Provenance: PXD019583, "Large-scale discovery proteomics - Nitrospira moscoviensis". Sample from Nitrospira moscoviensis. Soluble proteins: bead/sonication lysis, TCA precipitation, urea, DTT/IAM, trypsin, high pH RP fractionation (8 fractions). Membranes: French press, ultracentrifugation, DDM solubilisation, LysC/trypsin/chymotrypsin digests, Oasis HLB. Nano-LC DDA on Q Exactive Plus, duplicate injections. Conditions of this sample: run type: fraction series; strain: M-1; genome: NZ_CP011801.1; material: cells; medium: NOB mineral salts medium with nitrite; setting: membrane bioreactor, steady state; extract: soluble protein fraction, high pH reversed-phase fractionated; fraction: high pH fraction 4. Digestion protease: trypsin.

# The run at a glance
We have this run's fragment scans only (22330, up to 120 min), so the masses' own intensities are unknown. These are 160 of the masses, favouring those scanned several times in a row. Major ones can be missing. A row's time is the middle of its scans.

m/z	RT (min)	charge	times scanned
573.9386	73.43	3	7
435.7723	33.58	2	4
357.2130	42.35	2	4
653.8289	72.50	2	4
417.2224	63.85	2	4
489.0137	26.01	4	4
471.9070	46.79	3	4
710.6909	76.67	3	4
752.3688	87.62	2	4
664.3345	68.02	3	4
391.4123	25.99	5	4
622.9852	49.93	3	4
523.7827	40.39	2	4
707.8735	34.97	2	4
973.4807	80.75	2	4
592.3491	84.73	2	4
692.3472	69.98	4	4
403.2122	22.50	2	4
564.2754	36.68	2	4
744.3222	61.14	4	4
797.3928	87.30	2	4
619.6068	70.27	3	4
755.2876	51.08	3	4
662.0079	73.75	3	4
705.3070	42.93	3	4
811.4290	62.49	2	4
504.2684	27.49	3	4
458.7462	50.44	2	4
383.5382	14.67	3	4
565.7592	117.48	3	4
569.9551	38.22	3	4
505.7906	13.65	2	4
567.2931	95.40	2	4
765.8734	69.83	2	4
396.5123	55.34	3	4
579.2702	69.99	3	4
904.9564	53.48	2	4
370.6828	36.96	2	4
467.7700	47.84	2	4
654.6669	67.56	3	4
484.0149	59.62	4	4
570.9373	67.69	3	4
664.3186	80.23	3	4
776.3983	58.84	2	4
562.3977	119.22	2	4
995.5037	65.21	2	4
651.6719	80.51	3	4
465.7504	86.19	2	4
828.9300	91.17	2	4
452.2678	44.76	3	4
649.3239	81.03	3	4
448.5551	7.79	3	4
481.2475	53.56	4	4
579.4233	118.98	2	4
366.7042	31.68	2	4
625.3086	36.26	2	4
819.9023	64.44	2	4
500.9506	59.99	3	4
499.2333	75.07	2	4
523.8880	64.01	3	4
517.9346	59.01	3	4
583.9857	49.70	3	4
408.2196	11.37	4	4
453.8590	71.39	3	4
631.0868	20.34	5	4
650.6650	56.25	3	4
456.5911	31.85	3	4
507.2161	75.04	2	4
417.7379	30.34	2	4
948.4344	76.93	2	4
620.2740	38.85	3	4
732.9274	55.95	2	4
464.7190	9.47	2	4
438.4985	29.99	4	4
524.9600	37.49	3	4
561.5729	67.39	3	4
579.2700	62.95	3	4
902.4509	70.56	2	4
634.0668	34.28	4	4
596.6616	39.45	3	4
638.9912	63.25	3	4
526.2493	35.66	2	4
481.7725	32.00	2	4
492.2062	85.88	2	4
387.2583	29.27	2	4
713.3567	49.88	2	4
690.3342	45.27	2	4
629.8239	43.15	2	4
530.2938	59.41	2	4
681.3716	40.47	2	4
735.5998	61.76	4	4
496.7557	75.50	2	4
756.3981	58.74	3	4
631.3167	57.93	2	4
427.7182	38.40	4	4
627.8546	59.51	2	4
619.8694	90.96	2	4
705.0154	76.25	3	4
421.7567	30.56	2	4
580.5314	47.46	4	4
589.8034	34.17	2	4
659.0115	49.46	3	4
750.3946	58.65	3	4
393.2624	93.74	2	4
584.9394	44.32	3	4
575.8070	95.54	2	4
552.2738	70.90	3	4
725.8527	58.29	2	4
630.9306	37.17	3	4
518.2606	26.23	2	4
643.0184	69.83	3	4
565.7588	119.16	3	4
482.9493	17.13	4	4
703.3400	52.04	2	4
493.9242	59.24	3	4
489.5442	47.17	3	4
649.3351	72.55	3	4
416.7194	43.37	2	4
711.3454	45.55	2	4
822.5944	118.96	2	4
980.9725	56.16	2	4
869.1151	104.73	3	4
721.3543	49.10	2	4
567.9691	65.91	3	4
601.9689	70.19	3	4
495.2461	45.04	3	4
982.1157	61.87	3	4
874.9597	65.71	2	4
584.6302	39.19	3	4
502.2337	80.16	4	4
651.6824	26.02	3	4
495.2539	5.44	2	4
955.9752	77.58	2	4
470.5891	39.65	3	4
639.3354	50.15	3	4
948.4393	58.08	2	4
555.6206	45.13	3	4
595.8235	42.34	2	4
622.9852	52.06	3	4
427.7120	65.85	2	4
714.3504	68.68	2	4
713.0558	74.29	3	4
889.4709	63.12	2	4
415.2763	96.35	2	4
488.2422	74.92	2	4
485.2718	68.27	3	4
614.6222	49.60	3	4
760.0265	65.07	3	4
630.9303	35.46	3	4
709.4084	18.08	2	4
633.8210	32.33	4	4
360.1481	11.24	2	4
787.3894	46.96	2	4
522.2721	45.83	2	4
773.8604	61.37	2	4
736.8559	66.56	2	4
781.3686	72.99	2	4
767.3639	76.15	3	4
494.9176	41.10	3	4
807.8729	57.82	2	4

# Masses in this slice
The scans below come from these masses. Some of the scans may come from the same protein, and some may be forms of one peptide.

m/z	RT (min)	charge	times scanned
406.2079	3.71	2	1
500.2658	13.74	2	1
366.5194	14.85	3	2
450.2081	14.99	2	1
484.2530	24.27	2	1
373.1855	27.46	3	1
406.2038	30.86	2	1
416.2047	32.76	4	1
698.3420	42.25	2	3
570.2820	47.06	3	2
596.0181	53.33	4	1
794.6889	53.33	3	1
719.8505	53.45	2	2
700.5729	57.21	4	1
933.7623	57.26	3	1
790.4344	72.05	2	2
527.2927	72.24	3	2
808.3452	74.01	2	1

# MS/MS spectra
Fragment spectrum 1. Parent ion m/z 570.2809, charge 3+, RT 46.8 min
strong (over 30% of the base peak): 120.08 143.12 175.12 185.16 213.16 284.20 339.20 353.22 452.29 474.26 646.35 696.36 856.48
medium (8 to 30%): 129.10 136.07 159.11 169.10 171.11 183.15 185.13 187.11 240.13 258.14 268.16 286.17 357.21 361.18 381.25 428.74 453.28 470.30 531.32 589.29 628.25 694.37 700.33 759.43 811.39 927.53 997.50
Leading candidate: APGHLAFPSNQDLADR [0.90]
Source protein: Uncharacterized protein (NITMOv2_3356, A0A0K2GFL3)
Peak annotations: 120.08 [immonium F], 169.10 [b2], 175.12 [y1], 361.18 [y3], 474.26 [y4], 589.29 [y5], 694.37 [b7], 700.33 [y6-NH3]
Probable co-eluting peptide: VLAPIDGTVVR, charge 2, m/z 570.34; its peaks: 213.16 [b2], 284.20 [b3], 381.25 [b4], 531.32 [y5], 646.35 [y6], 759.43 [y7], 856.48 [y8], 927.53 [y9]

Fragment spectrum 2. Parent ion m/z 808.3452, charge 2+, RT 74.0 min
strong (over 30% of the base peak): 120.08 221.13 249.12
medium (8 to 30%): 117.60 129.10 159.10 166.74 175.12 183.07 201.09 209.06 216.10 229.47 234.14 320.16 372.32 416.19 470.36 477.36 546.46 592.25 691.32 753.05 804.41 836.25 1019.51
Leading candidate: unknown

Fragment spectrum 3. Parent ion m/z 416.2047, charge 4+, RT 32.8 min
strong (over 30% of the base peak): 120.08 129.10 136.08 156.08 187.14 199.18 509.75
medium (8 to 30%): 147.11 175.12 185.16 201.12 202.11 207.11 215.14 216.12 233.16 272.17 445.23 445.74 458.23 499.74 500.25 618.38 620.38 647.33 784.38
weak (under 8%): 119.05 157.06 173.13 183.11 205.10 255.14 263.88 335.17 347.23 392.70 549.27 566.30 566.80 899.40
Leading candidate: AYSDKVVDHFNNPR [0.99]
Source protein: Iron-sulfur cluster assembly scaffold protein IscU (iscU, A0A0K2GID4)
Peak annotations: 120.08 [immonium F], 136.08 [immonium Y], 175.12 [y1], 207.11 [a2], 255.14 [y2-NH3], 272.17 [y2], 392.70 [y6 2+], 499.74 [y8 2+], 500.25 [y4], 549.27 [y9 2+], 647.33 [y5], 784.38 [y6], 899.40 [y7]

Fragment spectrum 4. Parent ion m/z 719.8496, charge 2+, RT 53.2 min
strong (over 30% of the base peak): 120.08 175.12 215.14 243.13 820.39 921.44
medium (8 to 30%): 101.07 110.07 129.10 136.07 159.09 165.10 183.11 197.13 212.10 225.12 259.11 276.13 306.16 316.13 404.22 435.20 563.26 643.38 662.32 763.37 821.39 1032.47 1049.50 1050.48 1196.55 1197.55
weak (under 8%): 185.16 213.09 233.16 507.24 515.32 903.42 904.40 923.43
Leading candidate: ELFQTGTVQEMR [0.99]
Source protein: Uncharacterized protein (NITMOv2_2529, A0A0K2GEC7)
Peak annotations: 101.07 [immonium Q], 120.08 [immonium F], 175.12 [y1], 215.14 [a2], 225.12 [b2-H2O], 243.13 [b2], 276.13 [int. FQ], 306.16 [y2], 435.20 [y3], 563.26 [y4], 662.32 [y5], 763.37 [y6], 820.39 [y7], 903.42 [y8-H2O], 904.40 [y8-NH3], 921.44 [y8], 1032.47 [y9-NH3], 1049.50 [y9], 1196.55 [y10], 1197.55 [y10 iso1]

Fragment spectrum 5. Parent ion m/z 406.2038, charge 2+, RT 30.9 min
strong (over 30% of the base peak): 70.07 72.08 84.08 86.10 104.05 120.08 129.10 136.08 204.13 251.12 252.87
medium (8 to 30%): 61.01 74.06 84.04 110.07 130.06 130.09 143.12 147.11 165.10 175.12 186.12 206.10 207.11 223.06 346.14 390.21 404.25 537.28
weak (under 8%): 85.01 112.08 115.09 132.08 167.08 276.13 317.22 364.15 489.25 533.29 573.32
Leading candidate: MFESIGK [0.99]
Source protein: Pyrroline-5-carboxylate reductase (proC, A0A0K2G8X8)
Peak annotations: 84.04 [immonium E-H2O], 84.08 [immonium K-NH3], 86.10 [immonium L/I], 104.05 [immonium M], 120.08 [immonium F], 129.10 [y1-H2O], 130.09 [y1-NH3], 147.11 [y1], 186.12 [y2-H2O], 204.13 [y2], 251.12 [a2], 317.22 [y3], 346.14 [int. FES-H2O], 364.15 [int. FES], 404.25 [y4], 533.29 [y5]

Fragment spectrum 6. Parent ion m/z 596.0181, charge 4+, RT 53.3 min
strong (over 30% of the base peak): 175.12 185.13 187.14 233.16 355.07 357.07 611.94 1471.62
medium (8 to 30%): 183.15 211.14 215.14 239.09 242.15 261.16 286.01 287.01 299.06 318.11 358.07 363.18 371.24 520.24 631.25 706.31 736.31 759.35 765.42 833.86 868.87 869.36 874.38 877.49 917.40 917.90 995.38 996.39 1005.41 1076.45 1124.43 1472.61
Leading candidate: FLATDPAGHPLHEC[Carbamidomethyl]EWETDR [0.99]
Source protein: Uncharacterized protein (NITMOv2_3356, A0A0K2GFL3)
Peak annotations: 175.12 [y1], 183.15 [int. PL-CO], 185.13 [int. LA], 211.14 [int. PL], 233.16 [a2], 261.16 [b2], 363.18 [int. PAGH], 520.24 [y4], 611.94 [y15 3+], 631.25 [y9 2+], 706.31 [y5], 736.31 [y11 2+], 868.87 [y14 2+], 869.36 [y14 2+ iso1], 917.40 [y15 2+], 917.90 [y15 2+ iso1], 995.38 [y7], 1124.43 [y8], 1471.62 [y11]

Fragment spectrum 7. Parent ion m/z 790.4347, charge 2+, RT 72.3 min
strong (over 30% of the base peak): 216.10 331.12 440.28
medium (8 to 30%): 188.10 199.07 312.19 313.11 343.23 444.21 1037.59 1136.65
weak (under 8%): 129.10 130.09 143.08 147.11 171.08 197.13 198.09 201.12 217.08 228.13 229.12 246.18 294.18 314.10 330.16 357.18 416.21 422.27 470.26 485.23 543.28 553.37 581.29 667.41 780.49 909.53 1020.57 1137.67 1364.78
Leading candidate: NTDIVQELNLPPVK [0.99]
Source protein: Iron-sulfur cluster assembly scaffold protein IscU (iscU, A0A0K2GID4)
Peak annotations: 129.10 [y1-H2O], 130.09 [y1-NH3], 147.11 [y1], 188.10 [a2], 197.13 [int. PV], 198.09 [b2-H2O], 199.07 [b2-NH3], 201.12 [int. DI-CO], 216.10 [b2], 217.08 [int. TD], 228.13 [int. VQ], 229.12 [int. DI], 246.18 [y2], 294.18 [int. PPV], 313.11 [b3-H2O], 314.10 [b3-NH3], 330.16 [int. TDI], 331.12 [b3], 343.23 [y3], 357.18 [int. VQE], 416.21 [a4], 422.27 [y4-H2O], 440.28 [y4], 444.21 [b4], 470.26 [int. IVQE], 485.23 [int. QELN], 543.28 [b5], 553.37 [y5], 667.41 [y6], 780.49 [y7], 909.53 [y8], 1020.57 [y9-NH3], 1037.59 [y9], 1136.65 [y10], 1364.78 [y12]

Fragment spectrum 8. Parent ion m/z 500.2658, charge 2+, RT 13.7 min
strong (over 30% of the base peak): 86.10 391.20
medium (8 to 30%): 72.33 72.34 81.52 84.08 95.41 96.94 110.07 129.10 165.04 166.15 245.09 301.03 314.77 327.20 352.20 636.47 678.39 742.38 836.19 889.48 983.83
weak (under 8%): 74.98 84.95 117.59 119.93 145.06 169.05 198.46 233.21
Leading candidate: SGLTLHPM[Oxidation]K [0.90]
Source protein: Nitrogen regulatory protein P-II (glnB, A0A0K2GJU3)
Peak annotations: 84.08 [immonium K-NH3], 86.10 [immonium L/I], 110.07 [immonium H], 129.10 [y1-H2O], 145.06 [b2], 245.09 [int. PM[Oxidation]], 327.20 [y3-CH4SO], 352.20 [int. TLH], 391.20 [y3], 678.39 [y6-CH4SO], 742.38 [y6]

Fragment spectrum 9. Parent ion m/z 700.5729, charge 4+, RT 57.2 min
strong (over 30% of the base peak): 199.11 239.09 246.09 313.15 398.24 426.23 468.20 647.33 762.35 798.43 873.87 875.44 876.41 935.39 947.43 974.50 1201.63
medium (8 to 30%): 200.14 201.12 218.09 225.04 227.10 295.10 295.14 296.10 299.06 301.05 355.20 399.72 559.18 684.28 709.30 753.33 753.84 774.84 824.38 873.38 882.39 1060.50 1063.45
Leading candidate: NMGSFKKDDADVGTGIVGAPEC[Carbamidomethyl]GDVMK isolated at M+1 [0.60]
Source protein: Iron-sulfur cluster assembly scaffold protein IscU (iscU, A0A0K2GID4), if the peptide is right
Peak annotations: 218.09 [a2], 246.09 [b2], 468.20 [y8 2+], 559.18 [int. PEC[Carbamidomethyl]GD], 709.30 [y6], 753.33 [b15-H2O 2+], 762.35 [b15 2+], 935.39 [y8], 1063.45 [y10]

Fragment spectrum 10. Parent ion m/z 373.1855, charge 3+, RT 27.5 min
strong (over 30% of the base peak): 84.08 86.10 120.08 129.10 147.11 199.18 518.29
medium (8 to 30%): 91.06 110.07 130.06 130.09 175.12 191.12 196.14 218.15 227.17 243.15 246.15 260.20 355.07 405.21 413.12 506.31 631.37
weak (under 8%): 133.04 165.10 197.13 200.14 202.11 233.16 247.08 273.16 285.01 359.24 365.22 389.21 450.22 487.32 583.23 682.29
Leading candidate: AFC[Carbamidomethyl]DHIGVAK [0.90]
Source protein: Glutamine--tRNA ligase (glnS, A0A0K2GIC4)
Peak annotations: 84.08 [immonium K-NH3], 86.10 [immonium L/I], 110.07 [immonium H], 120.08 [immonium F], 129.10 [y1-H2O], 130.09 [y1-NH3], 133.04 [immonium C(cam)], 147.11 [y1], 191.12 [a2], 200.14 [y2-H2O], 218.15 [y2], 413.12 [int. C[Carbamidomethyl]DH], 450.22 [y8 2+], 487.32 [y5]

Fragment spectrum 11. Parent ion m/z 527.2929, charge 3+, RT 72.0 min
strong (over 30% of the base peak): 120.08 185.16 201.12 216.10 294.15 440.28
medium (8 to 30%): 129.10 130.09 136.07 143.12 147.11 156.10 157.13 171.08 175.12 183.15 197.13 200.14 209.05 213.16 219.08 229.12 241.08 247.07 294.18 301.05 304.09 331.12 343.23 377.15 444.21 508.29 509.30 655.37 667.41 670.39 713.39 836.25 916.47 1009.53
Same neutral mass as scan 7, at another charge and at about the same time. Shared peaks include that scan's b2, b3, b4, y1, y3, y4 and y6.
Leading candidate: NTDIVQELNLPPVK [0.99]
Source protein: Iron-sulfur cluster assembly scaffold protein IscU (iscU, A0A0K2GID4)
Peak annotations: 129.10 [y1-H2O], 130.09 [y1-NH3], 147.11 [y1], 216.10 [b2], 331.12 [b3], 343.23 [y3], 440.28 [y4], 444.21 [b4], 667.41 [y6]

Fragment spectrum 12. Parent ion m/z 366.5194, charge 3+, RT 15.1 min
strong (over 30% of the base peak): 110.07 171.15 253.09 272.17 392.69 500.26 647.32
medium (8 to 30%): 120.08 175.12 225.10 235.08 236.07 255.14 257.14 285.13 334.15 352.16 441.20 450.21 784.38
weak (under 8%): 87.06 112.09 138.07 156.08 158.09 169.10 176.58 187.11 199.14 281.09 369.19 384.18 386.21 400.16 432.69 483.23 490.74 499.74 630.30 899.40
Compared with scan 3, the neutral mass is about 564.25 Da lighter. Shared peaks include that scan's y1, y2, y4, y5, y6, y6 2+ and y8 2+.
Leading candidate: VVDHFNNPR [0.99]
Source protein: Iron-sulfur cluster assembly scaffold protein IscU (iscU, A0A0K2GID4)
Peak annotations: 87.06 [immonium N], 110.07 [immonium H], 112.09 [immonium R-NH3], 120.08 [immonium F], 158.09 [y1-NH3], 171.15 [a2], 175.12 [y1], 199.14 [b2], 225.10 [int. DH-CO], 253.09 [int. DH], 255.14 [y2-NH3], 257.14 [int. HF-CO], 272.17 [y2], 285.13 [int. HF], 352.16 [int. VDH], 369.19 [y3-NH3], 384.18 [y6-NH3 2+], 386.21 [y3], 392.69 [y6 2+], 400.16 [int. DHF], 441.20 [y7-H2O 2+], 450.21 [y7 2+], 483.23 [y4-NH3], 490.74 [y8-H2O 2+], 499.74 [y8 2+], 500.26 [y4], 630.30 [y5-NH3], 647.32 [y5], 784.38 [y6]

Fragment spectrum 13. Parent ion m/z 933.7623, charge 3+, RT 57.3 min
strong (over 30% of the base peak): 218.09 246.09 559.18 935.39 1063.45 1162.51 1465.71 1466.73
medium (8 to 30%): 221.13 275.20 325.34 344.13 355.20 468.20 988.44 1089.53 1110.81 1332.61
Leading candidate: NMGSFKKDDADVGTGIVGAPEC[Carbamidomethyl]GDVMK isolated at M+1 [0.60]
Source protein: Iron-sulfur cluster assembly scaffold protein IscU (iscU, A0A0K2GID4), if the peptide is right
Peak annotations: 218.09 [a2], 246.09 [b2], 468.20 [y8 2+], 559.18 [int. PEC[Carbamidomethyl]GD], 935.39 [y8], 1063.45 [y10], 1162.51 [y11], 1332.61 [y13]

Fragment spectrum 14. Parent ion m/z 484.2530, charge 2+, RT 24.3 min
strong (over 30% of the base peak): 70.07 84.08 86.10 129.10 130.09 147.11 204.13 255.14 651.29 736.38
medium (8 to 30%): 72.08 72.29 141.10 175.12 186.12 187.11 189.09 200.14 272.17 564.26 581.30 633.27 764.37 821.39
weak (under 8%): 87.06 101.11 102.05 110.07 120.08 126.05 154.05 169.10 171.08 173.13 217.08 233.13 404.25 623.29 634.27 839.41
Against scan 5, this peptide measures about 156.10 Da heavier. Shared peaks include scan 5's y1, y2 and y4.
Leading candidate: RMFESIGK [0.99]
Source protein: Pyrroline-5-carboxylate reductase (proC, A0A0K2G8X8)
Peak annotations: 84.08 [immonium K-NH3], 86.10 [immonium L/I], 101.11 [immonium K], 102.05 [immonium E], 120.08 [immonium F], 129.10 [y1-H2O], 130.09 [y1-NH3], 147.11 [y1], 186.12 [y2-H2O], 187.11 [y2-NH3], 189.09 [int. ES-CO], 204.13 [y2], 217.08 [int. ES], 404.25 [y4], 564.26 [b4], 623.29 [a5], 633.27 [b5-H2O], 634.27 [b5-NH3], 651.29 [b5], 736.38 [a6], 764.37 [b6], 821.39 [b7]

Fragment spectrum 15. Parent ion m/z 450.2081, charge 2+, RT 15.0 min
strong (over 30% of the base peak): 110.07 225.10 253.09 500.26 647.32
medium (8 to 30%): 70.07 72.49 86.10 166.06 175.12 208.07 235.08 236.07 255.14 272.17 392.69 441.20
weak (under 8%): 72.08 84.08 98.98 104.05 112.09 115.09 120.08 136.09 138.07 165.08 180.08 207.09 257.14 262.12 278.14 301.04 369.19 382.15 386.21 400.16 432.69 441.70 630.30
Relative to scan 12, this peptide measures about 198.13 Da lighter. The peaks in common include that scan's y1, y2, y3, y4, y5 and y6 2+.
Leading candidate: DHFNNPR [0.99]
Source protein: Iron-sulfur cluster assembly scaffold protein IscU (iscU, A0A0K2GID4)
Peak annotations: 70.07 [immonium P], 110.07 [immonium H], 112.09 [immonium R-NH3], 120.08 [immonium F], 175.12 [y1], 225.10 [a2], 235.08 [b2-H2O], 253.09 [b2], 255.14 [y2-NH3], 262.12 [int. FN], 272.17 [y2], 369.19 [y3-NH3], 382.15 [b3-H2O], 386.21 [y3], 392.69 [y6 2+], 400.16 [b3], 441.20 [precursor-H2O 2+], 441.70 [precursor-NH3 2+], 500.26 [y4], 630.30 [y5-NH3], 647.32 [y5]

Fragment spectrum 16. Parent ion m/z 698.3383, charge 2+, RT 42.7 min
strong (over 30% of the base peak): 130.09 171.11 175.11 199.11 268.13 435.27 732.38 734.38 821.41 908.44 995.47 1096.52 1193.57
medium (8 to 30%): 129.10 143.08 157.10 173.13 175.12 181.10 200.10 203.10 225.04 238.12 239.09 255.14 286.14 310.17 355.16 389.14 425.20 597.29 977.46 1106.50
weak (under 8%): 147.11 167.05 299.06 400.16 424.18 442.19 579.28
Leading candidate: TTPTSSSPSDFIR [0.99]
Source protein: Glutamine--tRNA ligase (glnS, A0A0K2GIC4)
Peak annotations: 171.11 [int. TP-CO], 175.11 [a2], 175.12 [y1], 181.10 [int. TP-H2O], 199.11 [int. TP], 203.10 [b2], 268.13 [int. PTS-H2O], 286.14 [int. PTS], 435.27 [y3], 597.29 [y11 2+], 734.38 [y6], 821.41 [y7], 908.44 [y8], 977.46 [y9-H2O], 995.47 [y9], 1096.52 [y10], 1193.57 [y11]

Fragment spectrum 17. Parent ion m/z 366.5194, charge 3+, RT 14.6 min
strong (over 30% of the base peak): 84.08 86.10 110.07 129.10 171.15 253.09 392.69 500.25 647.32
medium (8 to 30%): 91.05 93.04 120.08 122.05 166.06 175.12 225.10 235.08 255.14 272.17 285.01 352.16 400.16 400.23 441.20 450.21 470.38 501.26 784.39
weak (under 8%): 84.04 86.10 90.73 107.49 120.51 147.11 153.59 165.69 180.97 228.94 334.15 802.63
Same precursor as scan 12 and at about the same time. Shared peaks include that scan's y1, y2, y4, y5, y6, y6 2+ and y7 2+.
Leading candidate: VVDHFNNPR [0.99]
Source protein: Iron-sulfur cluster assembly scaffold protein IscU (iscU, A0A0K2GID4)
Peak annotations: 110.07 [immonium H], 120.08 [immonium F], 171.15 [a2], 175.12 [y1], 225.10 [int. DH-CO], 253.09 [int. DH], 255.14 [y2-NH3], 272.17 [y2], 352.16 [int. VDH], 392.69 [y6 2+], 400.16 [int. DHF], 441.20 [y7-H2O 2+], 450.21 [y7 2+], 500.25 [y4], 647.32 [y5], 784.39 [y6]

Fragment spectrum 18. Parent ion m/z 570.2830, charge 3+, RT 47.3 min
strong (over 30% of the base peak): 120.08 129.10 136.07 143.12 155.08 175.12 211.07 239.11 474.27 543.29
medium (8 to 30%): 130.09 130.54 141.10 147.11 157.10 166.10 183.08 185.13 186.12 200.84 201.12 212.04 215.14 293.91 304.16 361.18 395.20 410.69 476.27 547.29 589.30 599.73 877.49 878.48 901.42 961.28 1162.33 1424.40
Same precursor as scan 1 and at about the same time. The peaks in common include that scan's y1, y3, y4 and y5.
Leading candidate: APGHLAFPSNQDLADR [0.90]
Source protein: Uncharacterized protein (NITMOv2_3356, A0A0K2GFL3)
Peak annotations: 120.08 [immonium F], 141.10 [a2], 175.12 [y1], 361.18 [y3], 474.27 [y4], 476.27 [b5], 547.29 [b6], 589.30 [y5], 901.42 [y8-NH3]

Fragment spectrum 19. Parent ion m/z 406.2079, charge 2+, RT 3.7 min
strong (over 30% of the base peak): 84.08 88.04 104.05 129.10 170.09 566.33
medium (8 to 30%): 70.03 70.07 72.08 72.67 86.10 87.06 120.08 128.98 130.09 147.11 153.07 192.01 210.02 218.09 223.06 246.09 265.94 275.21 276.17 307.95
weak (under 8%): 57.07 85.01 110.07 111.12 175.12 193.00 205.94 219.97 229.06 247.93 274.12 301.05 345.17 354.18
Leading candidate: NMGSFKK [0.85]
Source protein: Iron-sulfur cluster assembly scaffold protein IscU (iscU, A0A0K2GID4)
Peak annotations: 84.08 [immonium K-NH3], 87.06 [a1], 104.05 [immonium M], 120.08 [immonium F], 129.10 [y1-H2O], 130.09 [y1-NH3], 147.11 [y1], 218.09 [a2], 229.06 [b2-NH3], 246.09 [b2], 275.21 [y2], 566.33 [y5]

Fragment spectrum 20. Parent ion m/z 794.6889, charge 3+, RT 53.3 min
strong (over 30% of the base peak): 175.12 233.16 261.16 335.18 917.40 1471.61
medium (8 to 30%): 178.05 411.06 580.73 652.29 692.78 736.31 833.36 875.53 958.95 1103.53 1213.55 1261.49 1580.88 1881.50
Leading candidate: FLATDPAGHPLHEC[Carbamidomethyl]EWETDR isolated at M+1 [0.90]
Source protein: Uncharacterized protein (NITMOv2_3356, A0A0K2GFL3)
Peak annotations: 175.12 [y1], 233.16 [a2], 261.16 [b2], 736.31 [y11 2+], 833.36 [y13 2+], 917.40 [y15 2+], 1261.49 [y9], 1471.61 [y11]

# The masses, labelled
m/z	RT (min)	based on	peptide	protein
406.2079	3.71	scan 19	NMGSFKK	iscU
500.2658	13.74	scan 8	SGLTLHPM[Oxidation]K	glnB
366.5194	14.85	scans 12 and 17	VVDHFNNPR	iscU
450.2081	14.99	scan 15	DHFNNPR	iscU
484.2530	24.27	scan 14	RMFESIGK	proC
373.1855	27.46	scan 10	AFC[Carbamidomethyl]DHIGVAK	glnS
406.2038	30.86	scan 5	MFESIGK	proC
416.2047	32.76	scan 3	AYSDKVVDHFNNPR	iscU
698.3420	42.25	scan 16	TTPTSSSPSDFIR	glnS
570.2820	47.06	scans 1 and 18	APGHLAFPSNQDLADR	Uncharacterized protein (A0A0K2GFL3)
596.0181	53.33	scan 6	FLATDPAGHPLHEC[Carbamidomethyl]EWETDR	Uncharacterized protein (A0A0K2GFL3)
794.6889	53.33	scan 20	FLATDPAGHPLHEC[Carbamidomethyl]EWETDR isolated at M+1	Uncharacterized protein (A0A0K2GFL3)
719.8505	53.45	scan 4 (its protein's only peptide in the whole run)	ELFQTGTVQEMR	Uncharacterized protein (A0A0K2GEC7) (rests on one peptide)
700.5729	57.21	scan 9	NMGSFKKDDADVGTGIVGAPEC[Carbamidomethyl]GDVMK isolated at M+1 (uncertain)	iscU, if the peptide is right
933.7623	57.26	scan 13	NMGSFKKDDADVGTGIVGAPEC[Carbamidomethyl]GDVMK isolated at M+1 (uncertain)	iscU, if the peptide is right
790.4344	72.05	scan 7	NTDIVQELNLPPVK	iscU
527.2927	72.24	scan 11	NTDIVQELNLPPVK	iscU
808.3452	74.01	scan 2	not assigned	-

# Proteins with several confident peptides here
- Scans 1, 6, 18 and 20: 2 peptides of Uncharacterized protein (NITMOv2_3356, A0A0K2GFL3). These scans cover residues 12-27 and 53-72 of its 593 residues.
- Scans 3, 7, 11, 12, 15, 17 and 19: 5 peptides of Iron-sulfur cluster assembly scaffold protein IscU (iscU, A0A0K2GID4). These scans cover residues 2-22 and 89-102 of its 136 residues. Scans 9 and 13 may belong here too.
- Scans 5 and 14: 2 peptides of Pyrroline-5-carboxylate reductase (proC, A0A0K2G8X8). These scans cover residues 153-160 of its 272 residues.
- Scans 10 and 16: 2 peptides of Glutamine--tRNA ligase (glnS, A0A0K2GIC4). These scans cover residues 2-14 and 312-321 of its 566 residues.